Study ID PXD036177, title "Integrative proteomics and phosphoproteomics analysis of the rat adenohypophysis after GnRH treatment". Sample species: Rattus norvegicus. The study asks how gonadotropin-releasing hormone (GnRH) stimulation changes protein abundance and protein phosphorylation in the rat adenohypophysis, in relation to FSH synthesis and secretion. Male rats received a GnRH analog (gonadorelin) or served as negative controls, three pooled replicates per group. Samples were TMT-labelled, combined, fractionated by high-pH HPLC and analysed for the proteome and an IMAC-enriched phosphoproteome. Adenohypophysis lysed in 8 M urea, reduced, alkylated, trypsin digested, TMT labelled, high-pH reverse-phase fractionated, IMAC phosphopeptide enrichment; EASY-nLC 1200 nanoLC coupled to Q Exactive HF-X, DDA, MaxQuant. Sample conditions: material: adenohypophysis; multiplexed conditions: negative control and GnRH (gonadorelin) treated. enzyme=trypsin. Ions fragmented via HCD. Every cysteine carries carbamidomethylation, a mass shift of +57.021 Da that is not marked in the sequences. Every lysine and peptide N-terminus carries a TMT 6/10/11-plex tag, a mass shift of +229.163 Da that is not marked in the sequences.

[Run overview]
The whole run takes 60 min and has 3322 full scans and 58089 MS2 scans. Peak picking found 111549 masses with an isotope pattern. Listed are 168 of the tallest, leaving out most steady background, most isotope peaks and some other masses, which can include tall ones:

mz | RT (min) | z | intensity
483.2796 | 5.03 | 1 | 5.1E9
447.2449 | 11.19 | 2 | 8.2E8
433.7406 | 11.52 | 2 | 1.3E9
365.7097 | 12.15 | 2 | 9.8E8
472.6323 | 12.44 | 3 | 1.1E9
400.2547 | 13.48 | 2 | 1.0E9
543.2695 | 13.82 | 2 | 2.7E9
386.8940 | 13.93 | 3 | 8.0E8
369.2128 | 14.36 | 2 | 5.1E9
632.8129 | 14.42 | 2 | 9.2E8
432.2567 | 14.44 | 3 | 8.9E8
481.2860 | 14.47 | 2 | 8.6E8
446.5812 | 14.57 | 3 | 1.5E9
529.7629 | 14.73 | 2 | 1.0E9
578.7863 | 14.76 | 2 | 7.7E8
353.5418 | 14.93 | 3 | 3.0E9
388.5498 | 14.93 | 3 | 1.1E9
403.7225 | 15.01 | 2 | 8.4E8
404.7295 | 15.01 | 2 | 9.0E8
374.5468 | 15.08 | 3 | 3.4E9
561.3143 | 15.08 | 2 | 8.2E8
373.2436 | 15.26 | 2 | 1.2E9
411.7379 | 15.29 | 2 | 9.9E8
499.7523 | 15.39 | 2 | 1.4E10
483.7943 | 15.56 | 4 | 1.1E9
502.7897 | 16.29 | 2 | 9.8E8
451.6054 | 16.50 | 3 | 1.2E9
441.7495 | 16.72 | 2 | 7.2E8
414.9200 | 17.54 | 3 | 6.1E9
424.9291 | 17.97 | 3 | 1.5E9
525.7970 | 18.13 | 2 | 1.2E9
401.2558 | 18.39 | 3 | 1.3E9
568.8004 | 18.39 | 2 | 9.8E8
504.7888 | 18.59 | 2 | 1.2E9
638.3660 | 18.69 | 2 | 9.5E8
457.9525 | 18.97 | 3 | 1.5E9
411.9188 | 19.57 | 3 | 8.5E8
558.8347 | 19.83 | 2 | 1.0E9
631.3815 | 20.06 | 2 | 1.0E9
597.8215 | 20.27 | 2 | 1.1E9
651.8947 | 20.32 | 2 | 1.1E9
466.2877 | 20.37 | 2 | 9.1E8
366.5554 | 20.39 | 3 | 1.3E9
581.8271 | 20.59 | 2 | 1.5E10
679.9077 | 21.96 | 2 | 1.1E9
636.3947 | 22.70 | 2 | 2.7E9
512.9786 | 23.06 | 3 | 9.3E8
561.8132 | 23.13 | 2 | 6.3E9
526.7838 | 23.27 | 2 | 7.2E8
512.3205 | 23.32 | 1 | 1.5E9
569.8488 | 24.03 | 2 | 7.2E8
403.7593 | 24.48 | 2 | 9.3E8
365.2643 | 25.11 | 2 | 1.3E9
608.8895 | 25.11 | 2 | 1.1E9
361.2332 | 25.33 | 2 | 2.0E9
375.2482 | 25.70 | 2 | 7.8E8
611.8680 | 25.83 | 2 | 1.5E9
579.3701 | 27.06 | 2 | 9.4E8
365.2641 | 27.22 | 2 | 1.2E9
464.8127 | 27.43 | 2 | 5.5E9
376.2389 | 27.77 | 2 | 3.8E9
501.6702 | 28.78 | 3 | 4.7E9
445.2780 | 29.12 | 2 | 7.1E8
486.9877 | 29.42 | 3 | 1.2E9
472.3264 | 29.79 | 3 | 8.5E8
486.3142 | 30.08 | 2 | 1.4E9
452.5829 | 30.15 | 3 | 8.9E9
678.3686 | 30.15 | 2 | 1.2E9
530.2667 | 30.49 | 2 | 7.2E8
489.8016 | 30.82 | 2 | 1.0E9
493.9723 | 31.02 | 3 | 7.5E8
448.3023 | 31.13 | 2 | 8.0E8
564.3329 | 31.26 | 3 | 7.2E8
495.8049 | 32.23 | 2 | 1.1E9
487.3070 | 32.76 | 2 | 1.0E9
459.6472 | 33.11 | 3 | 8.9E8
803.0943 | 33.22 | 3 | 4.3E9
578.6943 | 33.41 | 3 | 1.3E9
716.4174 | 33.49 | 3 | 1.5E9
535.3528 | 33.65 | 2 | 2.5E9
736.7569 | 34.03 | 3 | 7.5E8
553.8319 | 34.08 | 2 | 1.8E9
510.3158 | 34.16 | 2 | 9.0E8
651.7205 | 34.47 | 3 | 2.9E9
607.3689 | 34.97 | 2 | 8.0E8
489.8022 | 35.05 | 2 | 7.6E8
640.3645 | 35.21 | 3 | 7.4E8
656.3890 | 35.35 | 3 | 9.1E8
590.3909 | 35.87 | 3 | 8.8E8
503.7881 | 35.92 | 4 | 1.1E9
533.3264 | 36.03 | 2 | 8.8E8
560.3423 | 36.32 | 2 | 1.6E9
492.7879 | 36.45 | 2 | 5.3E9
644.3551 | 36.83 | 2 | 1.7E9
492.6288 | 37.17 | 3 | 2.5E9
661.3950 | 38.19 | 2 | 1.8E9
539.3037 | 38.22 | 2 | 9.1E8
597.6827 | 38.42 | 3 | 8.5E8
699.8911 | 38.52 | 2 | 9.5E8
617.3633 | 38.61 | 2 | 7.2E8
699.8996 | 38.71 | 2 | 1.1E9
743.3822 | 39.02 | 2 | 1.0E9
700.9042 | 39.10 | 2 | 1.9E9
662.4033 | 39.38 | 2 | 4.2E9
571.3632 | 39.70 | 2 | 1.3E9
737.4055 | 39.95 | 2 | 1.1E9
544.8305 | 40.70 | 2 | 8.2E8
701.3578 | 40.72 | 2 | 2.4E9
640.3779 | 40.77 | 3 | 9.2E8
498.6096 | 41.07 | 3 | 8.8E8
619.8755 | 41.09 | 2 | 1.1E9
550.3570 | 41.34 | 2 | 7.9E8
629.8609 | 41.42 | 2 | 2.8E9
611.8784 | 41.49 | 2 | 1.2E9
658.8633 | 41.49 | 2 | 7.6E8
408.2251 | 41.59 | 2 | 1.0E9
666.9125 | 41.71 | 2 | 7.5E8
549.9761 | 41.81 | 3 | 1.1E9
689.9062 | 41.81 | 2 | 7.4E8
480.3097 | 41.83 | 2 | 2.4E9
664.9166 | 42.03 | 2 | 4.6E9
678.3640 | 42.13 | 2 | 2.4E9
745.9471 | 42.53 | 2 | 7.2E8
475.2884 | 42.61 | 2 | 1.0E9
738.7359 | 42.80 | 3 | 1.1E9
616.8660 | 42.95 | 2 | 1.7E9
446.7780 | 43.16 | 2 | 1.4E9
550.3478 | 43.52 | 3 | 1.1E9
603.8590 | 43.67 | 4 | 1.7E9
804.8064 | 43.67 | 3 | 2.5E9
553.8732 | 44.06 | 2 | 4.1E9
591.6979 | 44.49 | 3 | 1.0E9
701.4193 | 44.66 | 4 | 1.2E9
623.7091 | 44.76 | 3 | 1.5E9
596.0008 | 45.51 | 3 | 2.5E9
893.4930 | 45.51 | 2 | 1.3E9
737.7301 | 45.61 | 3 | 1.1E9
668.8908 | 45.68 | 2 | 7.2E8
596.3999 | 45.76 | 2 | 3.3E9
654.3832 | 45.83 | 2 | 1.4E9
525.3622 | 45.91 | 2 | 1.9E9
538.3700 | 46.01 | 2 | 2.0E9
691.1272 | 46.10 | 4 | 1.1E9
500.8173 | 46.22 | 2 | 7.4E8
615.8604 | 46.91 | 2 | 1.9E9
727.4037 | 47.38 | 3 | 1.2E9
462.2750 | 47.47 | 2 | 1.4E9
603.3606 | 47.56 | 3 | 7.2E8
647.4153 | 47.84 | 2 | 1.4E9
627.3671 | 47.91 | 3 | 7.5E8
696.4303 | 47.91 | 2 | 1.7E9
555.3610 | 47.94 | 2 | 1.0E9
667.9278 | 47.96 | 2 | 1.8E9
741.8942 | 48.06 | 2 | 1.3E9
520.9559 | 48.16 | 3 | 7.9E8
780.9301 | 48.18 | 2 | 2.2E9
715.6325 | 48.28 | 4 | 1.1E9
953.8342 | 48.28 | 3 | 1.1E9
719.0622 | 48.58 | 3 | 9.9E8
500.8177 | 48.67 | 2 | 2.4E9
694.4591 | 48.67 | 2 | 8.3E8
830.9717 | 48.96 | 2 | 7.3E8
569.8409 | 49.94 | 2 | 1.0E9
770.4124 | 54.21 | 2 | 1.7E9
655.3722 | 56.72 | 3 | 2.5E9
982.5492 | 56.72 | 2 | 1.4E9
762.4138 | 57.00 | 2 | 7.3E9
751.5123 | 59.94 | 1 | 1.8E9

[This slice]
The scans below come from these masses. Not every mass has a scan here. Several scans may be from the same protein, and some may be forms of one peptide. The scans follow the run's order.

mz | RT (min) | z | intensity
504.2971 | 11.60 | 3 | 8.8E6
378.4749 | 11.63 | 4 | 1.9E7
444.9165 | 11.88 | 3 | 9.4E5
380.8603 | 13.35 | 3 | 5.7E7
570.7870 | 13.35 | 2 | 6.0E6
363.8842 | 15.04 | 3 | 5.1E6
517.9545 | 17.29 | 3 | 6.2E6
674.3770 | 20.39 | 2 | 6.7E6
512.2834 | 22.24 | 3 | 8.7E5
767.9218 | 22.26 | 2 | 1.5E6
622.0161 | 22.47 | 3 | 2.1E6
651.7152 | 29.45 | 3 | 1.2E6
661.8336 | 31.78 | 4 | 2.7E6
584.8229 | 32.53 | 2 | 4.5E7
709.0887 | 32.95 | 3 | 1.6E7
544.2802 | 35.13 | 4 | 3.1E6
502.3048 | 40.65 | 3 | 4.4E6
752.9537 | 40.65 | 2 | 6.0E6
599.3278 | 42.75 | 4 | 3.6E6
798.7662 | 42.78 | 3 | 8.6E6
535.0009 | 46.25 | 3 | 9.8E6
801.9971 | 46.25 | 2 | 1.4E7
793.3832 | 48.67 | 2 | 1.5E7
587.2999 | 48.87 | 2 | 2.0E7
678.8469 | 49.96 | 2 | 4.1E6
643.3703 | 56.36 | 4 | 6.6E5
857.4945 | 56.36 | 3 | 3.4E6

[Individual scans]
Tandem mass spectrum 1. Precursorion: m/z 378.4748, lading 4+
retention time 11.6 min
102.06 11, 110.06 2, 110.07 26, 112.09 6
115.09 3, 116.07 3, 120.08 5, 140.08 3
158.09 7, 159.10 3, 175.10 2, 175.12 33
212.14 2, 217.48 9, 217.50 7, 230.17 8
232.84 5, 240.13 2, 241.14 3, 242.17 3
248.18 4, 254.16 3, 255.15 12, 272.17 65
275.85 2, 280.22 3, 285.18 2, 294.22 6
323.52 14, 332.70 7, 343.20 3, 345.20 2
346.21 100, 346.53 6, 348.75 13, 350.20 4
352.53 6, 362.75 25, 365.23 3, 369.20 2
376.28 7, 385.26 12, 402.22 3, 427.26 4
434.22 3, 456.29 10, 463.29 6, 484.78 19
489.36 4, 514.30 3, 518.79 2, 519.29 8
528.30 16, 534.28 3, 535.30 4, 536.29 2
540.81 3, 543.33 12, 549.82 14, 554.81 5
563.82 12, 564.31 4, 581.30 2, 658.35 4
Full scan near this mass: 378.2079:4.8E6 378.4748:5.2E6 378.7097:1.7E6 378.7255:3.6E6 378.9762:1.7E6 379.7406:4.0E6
Best hit: KHEDSAIPR (prob. 99%)
Peaks accounted for:
Imm-E: 102.06
Imm-H: 110.07
Imm-R-17: 112.09
y1-17: 158.09
y1: 175.12
tag ion: 230.17
b2^3: 242.17
y2-18: 254.16
y2-17: 255.15
y2: 272.17
b3^3: 285.18
b1^2: 294.22
b4^3: 323.52
b5^3: 352.53
b2^2: 362.75
y3: 385.26
b3^2: 427.26
y4: 456.29
b4^2: 484.78
b5-18^2: 519.29
b5^2: 528.30
y5: 543.33
b6-18^2: 554.81
b6^2: 563.82
y6: 658.35

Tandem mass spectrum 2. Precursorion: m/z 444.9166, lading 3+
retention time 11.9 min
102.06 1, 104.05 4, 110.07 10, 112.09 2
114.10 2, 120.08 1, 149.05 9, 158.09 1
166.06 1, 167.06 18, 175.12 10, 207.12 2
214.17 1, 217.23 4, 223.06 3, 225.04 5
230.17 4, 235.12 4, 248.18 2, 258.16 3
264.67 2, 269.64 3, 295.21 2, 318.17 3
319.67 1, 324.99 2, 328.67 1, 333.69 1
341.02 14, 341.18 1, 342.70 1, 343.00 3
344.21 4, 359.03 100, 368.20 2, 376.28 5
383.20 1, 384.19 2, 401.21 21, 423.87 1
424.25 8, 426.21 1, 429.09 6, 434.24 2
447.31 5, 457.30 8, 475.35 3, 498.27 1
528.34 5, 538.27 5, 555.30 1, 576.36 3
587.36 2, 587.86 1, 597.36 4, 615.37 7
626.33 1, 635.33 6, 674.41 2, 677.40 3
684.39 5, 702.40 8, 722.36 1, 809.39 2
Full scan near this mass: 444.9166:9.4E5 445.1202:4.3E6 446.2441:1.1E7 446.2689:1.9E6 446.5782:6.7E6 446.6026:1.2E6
Best hit: GHMTTEAK (prob. 90%)
Peaks accounted for:
Imm-E: 102.06
Imm-M: 104.05
Imm-H: 110.07
tag ion: 230.17
b4-18^2: 319.67
b4^2: 328.67
y1: 376.28
b2: 424.25
y2: 447.31
b3: 555.30
y3: 576.36
y4: 677.40

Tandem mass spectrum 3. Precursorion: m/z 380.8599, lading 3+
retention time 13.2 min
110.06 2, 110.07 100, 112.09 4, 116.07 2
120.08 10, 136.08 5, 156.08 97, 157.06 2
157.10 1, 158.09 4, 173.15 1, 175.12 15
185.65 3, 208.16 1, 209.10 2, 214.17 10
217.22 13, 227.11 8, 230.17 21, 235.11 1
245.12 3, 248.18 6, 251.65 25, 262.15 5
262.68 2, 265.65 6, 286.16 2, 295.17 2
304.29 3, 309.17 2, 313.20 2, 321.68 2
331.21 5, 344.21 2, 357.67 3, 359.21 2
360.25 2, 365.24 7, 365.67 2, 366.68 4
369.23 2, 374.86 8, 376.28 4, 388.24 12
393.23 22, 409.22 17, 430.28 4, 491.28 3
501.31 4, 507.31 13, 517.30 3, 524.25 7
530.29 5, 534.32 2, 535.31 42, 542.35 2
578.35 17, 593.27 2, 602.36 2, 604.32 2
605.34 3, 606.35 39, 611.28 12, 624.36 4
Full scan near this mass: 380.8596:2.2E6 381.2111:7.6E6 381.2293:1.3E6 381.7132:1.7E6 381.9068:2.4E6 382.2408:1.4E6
Best hit: YHSDFSR (prob. 99%)
Peaks accounted for:
Imm-H: 110.07
Imm-R-17: 112.09
Imm-F: 120.08
Imm-Y: 136.08
y1-17: 158.09
y1: 175.12
tag ion: 230.17
y2-17: 245.12
y2: 262.15
b2^2: 265.65
b3^2: 309.17
b4-18^2: 357.67
a1: 365.24
y6-18^2: 365.67
b4^2: 366.68
p-18^3: 374.86
b1: 393.23
y3: 409.22
y4: 524.25
b2: 530.29
y5-18: 593.27
y5: 611.28

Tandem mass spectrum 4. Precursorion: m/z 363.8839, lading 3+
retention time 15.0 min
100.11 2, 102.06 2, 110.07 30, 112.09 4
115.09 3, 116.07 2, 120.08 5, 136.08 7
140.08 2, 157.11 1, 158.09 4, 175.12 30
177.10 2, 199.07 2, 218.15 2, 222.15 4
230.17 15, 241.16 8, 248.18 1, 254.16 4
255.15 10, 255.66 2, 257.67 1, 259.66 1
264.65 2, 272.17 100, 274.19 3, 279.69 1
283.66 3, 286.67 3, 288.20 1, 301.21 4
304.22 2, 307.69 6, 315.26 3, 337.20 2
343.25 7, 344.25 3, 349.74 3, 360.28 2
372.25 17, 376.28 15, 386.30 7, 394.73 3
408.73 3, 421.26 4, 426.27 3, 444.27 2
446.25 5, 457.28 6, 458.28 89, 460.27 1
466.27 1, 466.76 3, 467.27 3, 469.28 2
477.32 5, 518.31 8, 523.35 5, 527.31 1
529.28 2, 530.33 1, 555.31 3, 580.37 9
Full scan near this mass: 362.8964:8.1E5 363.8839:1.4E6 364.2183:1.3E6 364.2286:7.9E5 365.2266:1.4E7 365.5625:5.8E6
Best hit: GREPFVR (prob. 90%)
Peaks accounted for:
Imm-E: 102.06
Imm-R-17: 112.09
Imm-F: 120.08
y1-18: 157.11
y1-17: 158.09
y1: 175.12
b2^2: 222.15
tag ion: 230.17
y4^2: 259.66
y2: 274.19
b3^2: 286.67
b5^2: 408.73
y3: 421.26
b2-17: 426.27
y4: 518.31
b3-17: 555.31

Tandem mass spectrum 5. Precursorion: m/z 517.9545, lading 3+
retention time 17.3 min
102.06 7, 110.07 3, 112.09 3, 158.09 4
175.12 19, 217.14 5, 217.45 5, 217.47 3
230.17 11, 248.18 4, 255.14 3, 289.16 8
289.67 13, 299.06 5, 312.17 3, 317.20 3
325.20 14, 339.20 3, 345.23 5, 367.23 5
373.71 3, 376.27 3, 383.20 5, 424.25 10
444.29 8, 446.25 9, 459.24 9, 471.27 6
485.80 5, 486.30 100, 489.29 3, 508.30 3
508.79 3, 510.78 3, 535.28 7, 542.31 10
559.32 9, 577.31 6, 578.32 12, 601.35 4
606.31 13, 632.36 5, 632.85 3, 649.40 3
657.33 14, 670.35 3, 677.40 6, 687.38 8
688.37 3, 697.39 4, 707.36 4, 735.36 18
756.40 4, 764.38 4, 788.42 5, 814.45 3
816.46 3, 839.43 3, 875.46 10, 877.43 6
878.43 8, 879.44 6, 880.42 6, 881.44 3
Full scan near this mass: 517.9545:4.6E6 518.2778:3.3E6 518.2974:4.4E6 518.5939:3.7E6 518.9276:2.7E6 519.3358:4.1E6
Best hit: HGPGVSTQDVAVR (prob. 99%)
Peaks accounted for:
Imm-H: 110.07
Imm-R-17: 112.09
y1-17: 158.09
y1: 175.12
tag ion: 230.17
b4^2: 289.67
b5^2: 339.20
y3: 345.23
b1: 367.23
b6-18^2: 373.71
b2: 424.25
y4: 444.29
y5: 559.32
b4: 578.32
a5: 649.40
y6-17: 670.35
b5: 677.40
y6: 687.38
y7: 788.42
y8: 875.46

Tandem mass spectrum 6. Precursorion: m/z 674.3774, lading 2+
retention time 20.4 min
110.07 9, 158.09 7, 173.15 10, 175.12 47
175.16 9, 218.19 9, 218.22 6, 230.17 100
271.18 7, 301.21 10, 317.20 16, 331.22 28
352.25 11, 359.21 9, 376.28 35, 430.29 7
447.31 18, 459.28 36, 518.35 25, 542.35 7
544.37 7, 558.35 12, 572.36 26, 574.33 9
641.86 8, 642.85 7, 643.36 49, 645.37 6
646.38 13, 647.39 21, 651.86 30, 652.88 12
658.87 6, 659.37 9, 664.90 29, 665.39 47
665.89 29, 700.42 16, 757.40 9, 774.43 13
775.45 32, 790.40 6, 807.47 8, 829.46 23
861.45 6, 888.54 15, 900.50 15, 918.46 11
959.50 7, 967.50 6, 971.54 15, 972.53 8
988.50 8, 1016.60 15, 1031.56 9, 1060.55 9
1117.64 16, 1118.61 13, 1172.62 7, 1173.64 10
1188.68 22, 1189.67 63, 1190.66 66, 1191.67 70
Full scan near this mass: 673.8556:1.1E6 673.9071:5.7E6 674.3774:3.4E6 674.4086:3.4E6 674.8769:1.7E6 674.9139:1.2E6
Best hit: SLQSENATLR (prob. 99%)
Peaks accounted for:
y1-17: 158.09
y1: 175.12
tag ion: 230.17
y2-17: 271.18
b1: 317.20
b2: 430.29
b3: 558.35
y5: 574.33
b4: 645.37
b5-17: 757.40
b5: 774.43
y7: 790.40
y8: 918.46
b7: 959.50
y9: 1031.56
b8: 1060.55
b9: 1173.64
Likely co-fragmented peptide: TQIQEAAK [z=2] - y1 376.28, y2 447.31, b2 459.28, y3 518.35, b3 572.36, y4 647.39, b4 700.42, y5 775.45, b5 829.46, y6 888.54, b6 900.50, b7 971.54, y7 1016.60

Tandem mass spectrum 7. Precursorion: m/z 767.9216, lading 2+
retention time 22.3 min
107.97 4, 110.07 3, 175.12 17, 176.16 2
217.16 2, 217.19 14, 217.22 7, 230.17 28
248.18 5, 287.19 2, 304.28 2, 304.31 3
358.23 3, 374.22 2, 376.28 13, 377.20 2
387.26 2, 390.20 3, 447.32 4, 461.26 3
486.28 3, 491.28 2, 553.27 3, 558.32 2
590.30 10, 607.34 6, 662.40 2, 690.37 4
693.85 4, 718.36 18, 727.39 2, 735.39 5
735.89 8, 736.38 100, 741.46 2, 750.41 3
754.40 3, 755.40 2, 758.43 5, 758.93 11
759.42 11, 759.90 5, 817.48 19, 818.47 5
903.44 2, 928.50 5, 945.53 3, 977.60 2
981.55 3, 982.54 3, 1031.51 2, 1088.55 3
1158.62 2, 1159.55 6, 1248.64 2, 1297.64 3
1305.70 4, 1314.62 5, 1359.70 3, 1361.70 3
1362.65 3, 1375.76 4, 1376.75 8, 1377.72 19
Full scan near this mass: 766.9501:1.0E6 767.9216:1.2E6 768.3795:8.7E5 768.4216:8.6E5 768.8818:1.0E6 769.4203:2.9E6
Best hit: GSSEQPLCAK (prob. 99%)
Peaks accounted for:
tag ion: 230.17
b1: 287.19
b2: 374.22
y1: 376.28
y2: 447.32
b3: 461.26
b4: 590.30
y3: 607.34
b5: 718.36
p-17^2: 759.42
y5: 817.48
b7: 928.50
y6: 945.53
b9: 1159.55
y9: 1248.64

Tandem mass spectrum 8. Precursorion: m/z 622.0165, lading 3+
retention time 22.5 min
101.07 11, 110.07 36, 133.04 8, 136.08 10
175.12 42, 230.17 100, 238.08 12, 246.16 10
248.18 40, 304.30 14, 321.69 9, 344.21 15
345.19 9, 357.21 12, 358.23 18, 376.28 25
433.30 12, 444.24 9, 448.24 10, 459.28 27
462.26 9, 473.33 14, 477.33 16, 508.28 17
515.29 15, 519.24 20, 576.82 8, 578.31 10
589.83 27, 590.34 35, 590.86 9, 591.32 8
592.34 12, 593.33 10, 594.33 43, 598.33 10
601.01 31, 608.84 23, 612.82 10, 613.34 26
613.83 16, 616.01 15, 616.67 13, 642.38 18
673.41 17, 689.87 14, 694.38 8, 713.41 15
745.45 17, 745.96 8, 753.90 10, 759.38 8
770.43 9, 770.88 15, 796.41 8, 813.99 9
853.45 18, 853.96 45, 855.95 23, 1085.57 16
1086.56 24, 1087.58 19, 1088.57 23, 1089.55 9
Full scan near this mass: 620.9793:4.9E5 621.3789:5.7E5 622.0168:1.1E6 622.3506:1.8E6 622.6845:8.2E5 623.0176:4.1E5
Best hit: QQQVFQKPCSR (prob. 90%)
Peaks accounted for:
Imm-Q: 101.07
Imm-C(cam): 133.04
y1: 175.12
tag ion: 230.17
b1: 358.23
y4: 519.24
p-18^3: 616.01
b7^2: 673.41
b4: 713.41
y10^2: 753.90

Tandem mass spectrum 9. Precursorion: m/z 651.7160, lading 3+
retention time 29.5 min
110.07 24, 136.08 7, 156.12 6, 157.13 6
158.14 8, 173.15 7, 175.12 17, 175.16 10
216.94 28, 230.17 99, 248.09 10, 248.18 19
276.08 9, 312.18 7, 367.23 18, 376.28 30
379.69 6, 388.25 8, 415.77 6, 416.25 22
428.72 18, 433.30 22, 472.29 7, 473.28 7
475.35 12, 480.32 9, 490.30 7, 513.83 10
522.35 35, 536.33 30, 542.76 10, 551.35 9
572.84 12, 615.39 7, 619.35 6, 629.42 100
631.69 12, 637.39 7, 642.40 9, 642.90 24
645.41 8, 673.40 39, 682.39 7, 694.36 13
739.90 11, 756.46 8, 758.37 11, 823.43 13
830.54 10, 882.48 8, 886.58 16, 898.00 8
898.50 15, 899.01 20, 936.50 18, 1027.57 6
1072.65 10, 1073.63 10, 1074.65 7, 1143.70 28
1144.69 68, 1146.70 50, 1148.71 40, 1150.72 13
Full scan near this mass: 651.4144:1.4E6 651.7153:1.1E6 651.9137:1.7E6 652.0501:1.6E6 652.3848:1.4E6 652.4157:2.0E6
Best hit: LKGQADYEDVK (prob. 90%)
Peaks accounted for:
Imm-Y: 136.08
tag ion: 230.17
y1: 376.28
y2: 475.35
b6^2: 536.33
b8^2: 682.39
b9^2: 739.90
y5: 882.48

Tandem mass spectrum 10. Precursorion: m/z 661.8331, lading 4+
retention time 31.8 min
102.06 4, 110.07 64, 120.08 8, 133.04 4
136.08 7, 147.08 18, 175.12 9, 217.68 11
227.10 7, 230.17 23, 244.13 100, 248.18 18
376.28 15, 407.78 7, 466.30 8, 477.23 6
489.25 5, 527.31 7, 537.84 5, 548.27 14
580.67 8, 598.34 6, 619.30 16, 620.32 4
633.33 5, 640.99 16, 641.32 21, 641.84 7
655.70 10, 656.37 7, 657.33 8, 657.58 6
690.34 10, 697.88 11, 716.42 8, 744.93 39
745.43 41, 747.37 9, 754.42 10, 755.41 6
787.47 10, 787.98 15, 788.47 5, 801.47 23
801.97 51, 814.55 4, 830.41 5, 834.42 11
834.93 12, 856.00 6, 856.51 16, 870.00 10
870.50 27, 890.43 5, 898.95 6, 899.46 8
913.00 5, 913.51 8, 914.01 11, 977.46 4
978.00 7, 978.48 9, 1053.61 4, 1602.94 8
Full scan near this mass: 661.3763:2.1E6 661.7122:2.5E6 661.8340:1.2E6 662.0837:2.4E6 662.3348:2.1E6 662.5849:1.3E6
Best hit: GGM(ox)QAGFGGQSRGSRP(ox)SDARFTR (prob. 30%)
Peaks accounted for:
Imm-F: 120.08
y1: 175.12
tag ion: 230.17
b4: 619.30
y11^2: 633.33
p-18^4: 657.33
p-17^4: 657.58
b5: 690.34
b6: 747.37
y7-18: 834.42
y18^2: 978.00

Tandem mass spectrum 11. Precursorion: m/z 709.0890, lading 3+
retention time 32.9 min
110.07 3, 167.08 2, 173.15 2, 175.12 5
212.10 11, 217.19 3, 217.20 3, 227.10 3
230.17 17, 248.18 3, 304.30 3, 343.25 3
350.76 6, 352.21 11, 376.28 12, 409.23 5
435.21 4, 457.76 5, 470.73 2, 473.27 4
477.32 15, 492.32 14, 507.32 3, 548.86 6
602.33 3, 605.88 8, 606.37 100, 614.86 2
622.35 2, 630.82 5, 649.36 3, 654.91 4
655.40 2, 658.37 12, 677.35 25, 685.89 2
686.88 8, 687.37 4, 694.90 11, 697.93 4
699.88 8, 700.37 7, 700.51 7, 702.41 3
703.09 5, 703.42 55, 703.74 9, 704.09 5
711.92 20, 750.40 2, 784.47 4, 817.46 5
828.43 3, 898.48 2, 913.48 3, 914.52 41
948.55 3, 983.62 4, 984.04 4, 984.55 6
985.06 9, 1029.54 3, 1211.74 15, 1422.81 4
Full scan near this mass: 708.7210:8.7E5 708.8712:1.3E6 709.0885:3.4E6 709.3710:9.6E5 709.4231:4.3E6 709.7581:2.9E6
Best hit: LKPGEIDPNPETK (prob. 99%)
Peaks accounted for:
int PN: 212.10
int PE: 227.10
tag ion: 230.17
b1: 343.25
b2^2: 350.76
y4^2: 352.21
y1: 376.28
y5^2: 409.23
y6^2: 457.76
y2: 477.32
b5^2: 492.32
b6^2: 548.86
b2: 700.51
p-18^3: 703.09
y4: 703.42
b9^2: 711.92
y5: 817.46
y6: 914.52
y7: 1029.54
b7: 1211.74

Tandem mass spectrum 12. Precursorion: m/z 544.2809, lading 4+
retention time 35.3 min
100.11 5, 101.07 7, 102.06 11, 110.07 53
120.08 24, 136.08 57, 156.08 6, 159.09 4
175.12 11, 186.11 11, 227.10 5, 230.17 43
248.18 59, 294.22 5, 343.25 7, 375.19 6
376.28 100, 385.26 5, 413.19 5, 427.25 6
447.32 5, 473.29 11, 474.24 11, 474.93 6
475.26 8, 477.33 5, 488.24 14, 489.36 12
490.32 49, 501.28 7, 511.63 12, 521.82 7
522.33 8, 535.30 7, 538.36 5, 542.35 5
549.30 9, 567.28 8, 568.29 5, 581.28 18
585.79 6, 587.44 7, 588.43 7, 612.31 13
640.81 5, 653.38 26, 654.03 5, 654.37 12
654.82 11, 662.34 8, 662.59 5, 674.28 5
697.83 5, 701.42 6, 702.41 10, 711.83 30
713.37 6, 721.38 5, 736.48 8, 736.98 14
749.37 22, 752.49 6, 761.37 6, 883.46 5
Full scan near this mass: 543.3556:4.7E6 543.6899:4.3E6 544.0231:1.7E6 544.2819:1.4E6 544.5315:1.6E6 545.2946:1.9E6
Best hit: MNHHPEWFNVYNK (prob. 99%)
Peaks accounted for:
Imm-E: 102.06
Imm-H: 110.07
Imm-F: 120.08
Imm-Y: 136.08
Imm-W: 159.09
int PE: 227.10
tag ion: 230.17
b4^2: 375.19
y1: 376.28
int PEW: 413.19
y2-17: 473.29
b2: 475.26
b6^2: 488.24
y2: 490.32
b7^2: 581.28
b3: 612.31
y3: 653.38
b8^2: 654.82
b9^2: 711.83
y9^2: 713.37
a4: 721.38
b4: 749.37
b10^2: 761.37

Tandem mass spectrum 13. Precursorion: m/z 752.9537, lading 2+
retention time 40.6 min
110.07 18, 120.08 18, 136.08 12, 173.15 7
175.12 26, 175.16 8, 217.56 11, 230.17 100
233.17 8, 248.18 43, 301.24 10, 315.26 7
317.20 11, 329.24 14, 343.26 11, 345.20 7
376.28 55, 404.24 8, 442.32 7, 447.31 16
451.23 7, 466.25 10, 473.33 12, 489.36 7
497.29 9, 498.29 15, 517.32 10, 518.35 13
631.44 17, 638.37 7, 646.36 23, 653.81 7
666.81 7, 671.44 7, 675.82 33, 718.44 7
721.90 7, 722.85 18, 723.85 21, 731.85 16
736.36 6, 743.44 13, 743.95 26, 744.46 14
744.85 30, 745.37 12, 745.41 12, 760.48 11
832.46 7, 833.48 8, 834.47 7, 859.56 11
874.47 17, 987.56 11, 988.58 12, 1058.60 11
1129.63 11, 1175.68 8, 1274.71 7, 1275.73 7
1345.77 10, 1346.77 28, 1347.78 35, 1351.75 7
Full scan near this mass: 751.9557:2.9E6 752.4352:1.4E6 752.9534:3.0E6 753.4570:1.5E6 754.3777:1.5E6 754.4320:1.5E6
Best hit: SSLEVELAAK (prob. 99%)
Peaks accounted for:
tag ion: 230.17
b1: 317.20
y1: 376.28
b2: 404.24
y2: 447.31
b3: 517.32
y3: 518.35
y4: 631.44
b4: 646.36
p-18^2: 743.95
y5: 760.48
y6: 859.56
b6: 874.47
b7: 987.56
y7: 988.58
b8: 1058.60
b9: 1129.63

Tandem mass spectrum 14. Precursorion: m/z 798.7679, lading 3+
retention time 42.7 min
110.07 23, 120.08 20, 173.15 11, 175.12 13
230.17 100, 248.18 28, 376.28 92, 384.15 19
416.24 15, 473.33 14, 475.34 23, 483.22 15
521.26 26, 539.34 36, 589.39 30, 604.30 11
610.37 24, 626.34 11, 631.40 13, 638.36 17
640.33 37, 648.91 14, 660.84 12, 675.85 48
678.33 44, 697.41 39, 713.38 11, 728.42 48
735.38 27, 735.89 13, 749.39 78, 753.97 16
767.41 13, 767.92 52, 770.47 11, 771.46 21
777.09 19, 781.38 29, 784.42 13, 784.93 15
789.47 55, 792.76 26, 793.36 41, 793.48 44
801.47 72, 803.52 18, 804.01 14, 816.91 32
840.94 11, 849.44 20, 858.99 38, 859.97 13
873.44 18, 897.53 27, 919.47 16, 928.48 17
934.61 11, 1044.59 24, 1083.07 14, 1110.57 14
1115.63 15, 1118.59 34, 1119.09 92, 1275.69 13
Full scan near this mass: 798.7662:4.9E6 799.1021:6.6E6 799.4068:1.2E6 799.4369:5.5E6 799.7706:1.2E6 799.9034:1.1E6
Best hit: GEFDDKEAFVTSAYK (prob. 99%)
Peaks accounted for:
Imm-F: 120.08
tag ion: 230.17
y1: 376.28
b2: 416.24
y2: 539.34
y3: 610.37
b7^2: 640.33
b8^2: 675.85
b4: 678.33
y4: 697.41
b9^2: 749.39
p-18^3: 792.76
b5: 793.36
y10^2: 801.47
b11-17^2: 840.94
b11^2: 849.44
y11^2: 858.99
y6: 897.53
b13-18^2: 919.47
b13^2: 928.48
y7: 1044.59
y8: 1115.63

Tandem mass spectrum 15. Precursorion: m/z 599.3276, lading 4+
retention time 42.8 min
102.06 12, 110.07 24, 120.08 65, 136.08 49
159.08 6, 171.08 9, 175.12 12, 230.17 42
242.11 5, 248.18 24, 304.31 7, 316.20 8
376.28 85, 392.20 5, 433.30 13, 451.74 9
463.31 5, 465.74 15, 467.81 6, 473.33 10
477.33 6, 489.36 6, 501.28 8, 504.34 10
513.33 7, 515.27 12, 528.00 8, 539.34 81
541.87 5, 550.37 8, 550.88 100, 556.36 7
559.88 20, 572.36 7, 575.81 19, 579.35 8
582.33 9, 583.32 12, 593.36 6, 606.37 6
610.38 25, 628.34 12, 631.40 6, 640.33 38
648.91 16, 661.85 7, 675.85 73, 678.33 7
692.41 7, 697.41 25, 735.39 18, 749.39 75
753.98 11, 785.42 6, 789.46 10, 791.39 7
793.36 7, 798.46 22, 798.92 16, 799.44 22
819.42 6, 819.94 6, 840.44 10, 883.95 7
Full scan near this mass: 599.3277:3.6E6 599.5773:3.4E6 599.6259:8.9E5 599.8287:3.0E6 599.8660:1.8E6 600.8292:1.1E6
Same neutral mass as scan 14, in a different charge state and at about the same time. The peaks in common include that scan's b5, b7^2, b8^2, b9^2, y1, y2, y3 and y4.
Best hit: GEFDDKEAFVTSAYK (prob. 99%)
Peaks accounted for:
Imm-E: 102.06
Imm-F: 120.08
Imm-Y: 136.08
int SA: 159.08
tag ion: 230.17
y1: 376.28
y2: 539.34
b6^2: 575.81
y3: 610.38
b7^2: 640.33
b8^2: 675.85
b4: 678.33
y4: 697.41
int FDDK: 735.39
b9^2: 749.39
b5: 793.36
y5: 798.46
b10^2: 798.92
b11-18^2: 840.44
b12-18^2: 883.95

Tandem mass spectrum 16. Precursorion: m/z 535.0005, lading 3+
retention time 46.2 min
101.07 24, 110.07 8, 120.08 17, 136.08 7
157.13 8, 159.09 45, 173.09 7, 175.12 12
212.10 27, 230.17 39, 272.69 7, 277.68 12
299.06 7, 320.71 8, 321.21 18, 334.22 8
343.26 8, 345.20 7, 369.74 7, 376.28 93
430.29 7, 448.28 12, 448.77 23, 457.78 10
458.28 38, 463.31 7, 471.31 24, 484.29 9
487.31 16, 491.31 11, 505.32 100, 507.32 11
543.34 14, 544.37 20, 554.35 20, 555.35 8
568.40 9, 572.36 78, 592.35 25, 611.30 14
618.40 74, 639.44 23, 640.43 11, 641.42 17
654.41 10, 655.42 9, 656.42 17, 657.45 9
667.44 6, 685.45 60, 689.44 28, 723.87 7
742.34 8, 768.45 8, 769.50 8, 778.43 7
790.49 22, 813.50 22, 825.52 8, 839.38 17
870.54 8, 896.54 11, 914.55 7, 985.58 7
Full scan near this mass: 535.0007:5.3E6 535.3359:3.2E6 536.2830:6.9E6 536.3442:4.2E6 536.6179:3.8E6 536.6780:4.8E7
Best hit: LQTLQTALEK (prob. 99%)
Peaks accounted for:
Imm-Q: 101.07
int TA: 173.09
tag ion: 230.17
b1: 343.26
y1: 376.28
b2: 471.31
y2-18: 487.31
y2: 505.32
y7-18^2: 507.32
a3: 544.37
b3-18: 554.35
b3: 572.36
y3: 618.40
a4: 657.45
b4-18: 667.44
b4: 685.45
y4: 689.44
y5: 790.49
b5: 813.50
b6-18: 896.54
b6: 914.55
b7: 985.58

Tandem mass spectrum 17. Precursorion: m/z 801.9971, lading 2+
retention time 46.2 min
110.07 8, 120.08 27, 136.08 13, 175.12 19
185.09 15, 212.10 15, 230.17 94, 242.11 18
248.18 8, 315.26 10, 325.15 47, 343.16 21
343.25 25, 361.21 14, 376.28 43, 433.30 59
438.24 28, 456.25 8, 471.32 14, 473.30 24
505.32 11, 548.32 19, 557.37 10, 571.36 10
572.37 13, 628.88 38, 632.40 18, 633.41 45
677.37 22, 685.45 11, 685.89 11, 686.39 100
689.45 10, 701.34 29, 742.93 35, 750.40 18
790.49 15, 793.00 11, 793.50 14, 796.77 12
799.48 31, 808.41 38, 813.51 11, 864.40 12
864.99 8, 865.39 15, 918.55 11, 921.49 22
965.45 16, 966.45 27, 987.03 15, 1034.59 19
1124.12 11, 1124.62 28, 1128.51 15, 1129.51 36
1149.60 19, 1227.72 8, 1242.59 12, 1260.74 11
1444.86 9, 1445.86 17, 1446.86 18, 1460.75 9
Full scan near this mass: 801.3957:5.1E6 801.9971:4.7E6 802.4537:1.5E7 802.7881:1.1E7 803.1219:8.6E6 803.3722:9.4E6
The same neutral mass as scan 16, at another charge and at about the same time. Shared peaks include that scan's b2, b3, b4, b5, y1, y2, y4 and y5.
Best hit: LQTLQTALEK (prob. 90%)
Peaks accounted for:
tag ion: 230.17
a1: 315.26
b1: 343.25
y1: 376.28
b2: 471.32
y2: 505.32
b3: 572.37
b4: 685.45
y4: 689.45
y5: 790.49
p-18^2: 793.00
p-18^2 iso1: 793.50
b5: 813.51
y6: 918.55
b9: 1227.72
y9: 1260.74

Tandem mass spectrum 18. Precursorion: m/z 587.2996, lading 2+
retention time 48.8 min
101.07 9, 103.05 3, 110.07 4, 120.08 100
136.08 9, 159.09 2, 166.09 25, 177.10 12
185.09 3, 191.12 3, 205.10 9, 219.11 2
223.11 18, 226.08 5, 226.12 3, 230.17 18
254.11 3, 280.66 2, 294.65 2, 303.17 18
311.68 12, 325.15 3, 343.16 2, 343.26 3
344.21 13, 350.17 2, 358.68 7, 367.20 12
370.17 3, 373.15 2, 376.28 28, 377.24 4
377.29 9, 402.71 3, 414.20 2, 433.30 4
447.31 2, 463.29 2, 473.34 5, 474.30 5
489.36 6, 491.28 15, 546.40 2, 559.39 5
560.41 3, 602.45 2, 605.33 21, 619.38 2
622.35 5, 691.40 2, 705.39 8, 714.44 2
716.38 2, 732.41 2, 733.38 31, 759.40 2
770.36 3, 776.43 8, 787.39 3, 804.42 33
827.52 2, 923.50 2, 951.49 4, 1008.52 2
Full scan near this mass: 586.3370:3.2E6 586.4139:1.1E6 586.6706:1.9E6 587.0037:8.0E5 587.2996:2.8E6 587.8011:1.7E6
Best hit: NFNQAFGF (prob. 99%)
Peaks accounted for:
Imm-Q: 101.07
Imm-F: 120.08
y1: 166.09
int AF-28: 191.12
y2-18: 205.10
int AF: 219.11
y2: 223.11
tag ion: 230.17
b1: 344.21
y3: 370.17
a2: 463.29
b2: 491.28
b3: 605.33
a4: 705.39
b4: 733.38
a5: 776.43
b5-17: 787.39
b5: 804.42
a6: 923.50
b6: 951.49
b7: 1008.52

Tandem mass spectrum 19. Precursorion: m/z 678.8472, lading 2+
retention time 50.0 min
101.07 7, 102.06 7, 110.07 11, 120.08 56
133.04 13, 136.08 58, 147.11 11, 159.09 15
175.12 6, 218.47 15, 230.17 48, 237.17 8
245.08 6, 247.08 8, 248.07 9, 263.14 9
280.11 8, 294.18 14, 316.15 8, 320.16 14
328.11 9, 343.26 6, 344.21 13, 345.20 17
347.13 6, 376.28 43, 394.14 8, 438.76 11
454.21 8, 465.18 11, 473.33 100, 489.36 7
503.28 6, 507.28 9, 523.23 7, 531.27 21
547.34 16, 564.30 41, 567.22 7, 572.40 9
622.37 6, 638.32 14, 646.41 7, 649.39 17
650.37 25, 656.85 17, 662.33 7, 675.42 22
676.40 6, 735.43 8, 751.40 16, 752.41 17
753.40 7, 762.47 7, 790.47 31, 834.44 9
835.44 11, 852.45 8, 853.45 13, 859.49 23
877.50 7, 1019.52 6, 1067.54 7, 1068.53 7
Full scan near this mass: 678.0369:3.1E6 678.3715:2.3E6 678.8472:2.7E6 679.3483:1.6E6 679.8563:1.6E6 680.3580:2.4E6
Best hit: no confident match

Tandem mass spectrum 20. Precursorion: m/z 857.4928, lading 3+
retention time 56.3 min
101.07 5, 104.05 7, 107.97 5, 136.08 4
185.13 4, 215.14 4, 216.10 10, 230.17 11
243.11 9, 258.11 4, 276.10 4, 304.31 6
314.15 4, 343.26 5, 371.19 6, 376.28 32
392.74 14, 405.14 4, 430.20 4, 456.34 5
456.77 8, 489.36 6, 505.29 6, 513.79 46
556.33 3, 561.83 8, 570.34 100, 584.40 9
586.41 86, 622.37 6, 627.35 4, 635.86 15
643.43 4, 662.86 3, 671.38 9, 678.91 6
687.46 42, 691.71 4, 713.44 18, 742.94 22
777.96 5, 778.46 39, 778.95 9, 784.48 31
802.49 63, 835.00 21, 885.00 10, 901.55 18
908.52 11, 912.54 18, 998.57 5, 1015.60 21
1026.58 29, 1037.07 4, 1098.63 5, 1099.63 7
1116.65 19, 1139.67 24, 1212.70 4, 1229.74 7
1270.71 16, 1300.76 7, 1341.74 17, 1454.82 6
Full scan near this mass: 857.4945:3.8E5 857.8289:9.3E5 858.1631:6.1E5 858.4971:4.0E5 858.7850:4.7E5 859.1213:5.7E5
Best hit: ILQEAQNLMALTNVDTPLK (prob. 99%)
Peaks accounted for:
Imm-Q: 101.07
Imm-M: 104.05
int AL: 185.13
int LT: 215.14
int TN: 216.10
tag ion: 230.17
int QN: 243.11
int QE: 258.11
int AQN: 314.15
b1: 343.26
int LQE: 371.19
y1: 376.28
y5-18^2: 392.74
b2: 456.34
y2: 489.36
b3: 584.40
y3: 586.41
y4: 687.46
b4: 713.44
b5: 784.48
y5: 802.49
y14-18^2: 885.00
y6: 901.55
b6: 912.54
y7-17: 998.57
y7: 1015.60
b7: 1026.58
y8-18: 1098.63
y8-17: 1099.63
y8: 1116.65
b8: 1139.67
y9-17: 1212.70
y9: 1229.74
b9: 1270.71
y10: 1300.76
b10: 1341.74
b11: 1454.82

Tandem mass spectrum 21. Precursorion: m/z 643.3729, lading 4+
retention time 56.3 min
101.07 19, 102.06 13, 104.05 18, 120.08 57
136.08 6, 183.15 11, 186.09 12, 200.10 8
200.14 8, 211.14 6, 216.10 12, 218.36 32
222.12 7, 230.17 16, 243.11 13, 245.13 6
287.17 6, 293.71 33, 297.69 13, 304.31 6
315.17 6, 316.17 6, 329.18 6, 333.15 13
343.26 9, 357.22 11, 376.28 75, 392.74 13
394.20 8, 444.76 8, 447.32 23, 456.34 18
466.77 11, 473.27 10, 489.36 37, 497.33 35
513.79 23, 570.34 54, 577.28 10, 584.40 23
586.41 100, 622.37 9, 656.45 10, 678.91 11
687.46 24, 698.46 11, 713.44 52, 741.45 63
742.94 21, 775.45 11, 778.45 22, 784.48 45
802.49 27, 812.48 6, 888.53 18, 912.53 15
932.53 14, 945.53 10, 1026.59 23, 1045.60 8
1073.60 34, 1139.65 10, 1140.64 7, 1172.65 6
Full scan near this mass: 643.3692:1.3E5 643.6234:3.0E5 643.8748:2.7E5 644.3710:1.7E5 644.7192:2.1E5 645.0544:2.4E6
Same neutral mass as scan 20, in a different charge state and at about the same time. Shared peaks include that scan's b6, b7, b8, y1, y2, y3, y4 and y5.
Best hit: ILQEAQNLMALTNVDTPLK (prob. 99%)
Peaks accounted for:
Imm-Q: 101.07
Imm-E: 102.06
Imm-M: 104.05
int PL-28: 183.15
int AQ: 200.10
int PL: 211.14
int TN: 216.10
tag ion: 230.17
int QN: 243.11
y3^2: 293.71
int TNV: 315.17
int LMA: 316.17
int LTN: 329.18
b1: 343.26
y1: 376.28
y5-18^2: 392.74
b2: 456.34
y2: 489.36
b3: 584.40
y3: 586.41
y4: 687.46
b4: 713.44
b5: 784.48
y5: 802.49
b6: 912.53
b7: 1026.59
b8: 1139.65

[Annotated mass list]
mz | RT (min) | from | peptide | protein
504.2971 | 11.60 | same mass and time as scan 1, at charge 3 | KHEDSAIPR | Cdc5l
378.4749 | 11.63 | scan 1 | KHEDSAIPR | Cdc5l
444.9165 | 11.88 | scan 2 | GHMTTEAK | Cdc5l
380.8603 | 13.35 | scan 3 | YHSDFSR | Safb
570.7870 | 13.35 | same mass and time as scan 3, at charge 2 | YHSDFSR | Safb
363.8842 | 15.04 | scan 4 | GREPFVR | Cux1
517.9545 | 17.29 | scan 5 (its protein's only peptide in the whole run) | HGPGVSTQDVAVR | Neo1 (rests on one peptide)
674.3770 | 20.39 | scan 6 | SLQSENATLR | Cux1
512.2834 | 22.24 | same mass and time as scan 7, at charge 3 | GSSEQPLCAK | Myo19
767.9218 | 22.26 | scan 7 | GSSEQPLCAK | Myo19
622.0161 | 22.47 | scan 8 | QQQVFQKPCSR | Myo19
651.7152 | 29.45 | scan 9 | LKGQADYEDVK | Cux1
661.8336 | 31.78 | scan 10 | GGM(ox)QAGFGGQSRGSRP(ox)SDARFTR (only a guess) | Safb, if the peptide is right
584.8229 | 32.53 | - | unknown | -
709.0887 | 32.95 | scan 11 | LKPGEIDPNPETK | Cdc5l
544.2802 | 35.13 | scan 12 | MNHHPEWFNVYNK | 4a-hydroxytetrahydrobiopterin dehydratase (A6KAP8)
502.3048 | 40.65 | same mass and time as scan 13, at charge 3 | SSLEVELAAK | Cux1
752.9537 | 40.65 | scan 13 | SSLEVELAAK | Cux1
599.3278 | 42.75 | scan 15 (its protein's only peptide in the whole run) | GEFDDKEAFVTSAYK | Nsrp1 (rests on one peptide)
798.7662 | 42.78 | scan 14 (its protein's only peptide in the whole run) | GEFDDKEAFVTSAYK | Nsrp1 (rests on one peptide)
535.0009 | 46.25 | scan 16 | LQTLQTALEK | Cux1
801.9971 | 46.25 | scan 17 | LQTLQTALEK | Cux1
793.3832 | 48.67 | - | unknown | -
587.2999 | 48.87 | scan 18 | NFNQAFGF | 4a-hydroxytetrahydrobiopterin dehydratase (A6KAP8)
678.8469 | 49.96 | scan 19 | unknown | -
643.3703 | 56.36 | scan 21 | ILQEAQNLMALTNVDTPLK | Cdc5l
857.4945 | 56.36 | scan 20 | ILQEAQNLMALTNVDTPLK | Cdc5l

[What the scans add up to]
- Scans 1, 2, 11, 20 and 21: 4 peptides of Cell division cycle 5-like protein (Cdc5l, O08837). These scans cover residues 123-135, 362-380, 701-708 and 757-765 of its 802 residues.
- Scans 4, 6, 9, 13, 16 and 17: 5 peptides of Homeobox protein cut-like 1 (Cux1, P53565). These scans cover residues 208-217, 295-304, 354-364, 400-409 and 1162-1168 of its 1504 residues.
- Scans 7 and 8: 2 peptides of Unconventional myosin-XIX (Myo19, D3Z8I9). These scans cover residues 359-369 and 691-700 of its 964 residues.
- Scans 12 and 18: 2 peptides of 4a-hydroxytetrahydrobiopterin dehydratase (rCG_24178, A6KAP8). These scans cover residues 42-49 and 60-72 of its 103 residues.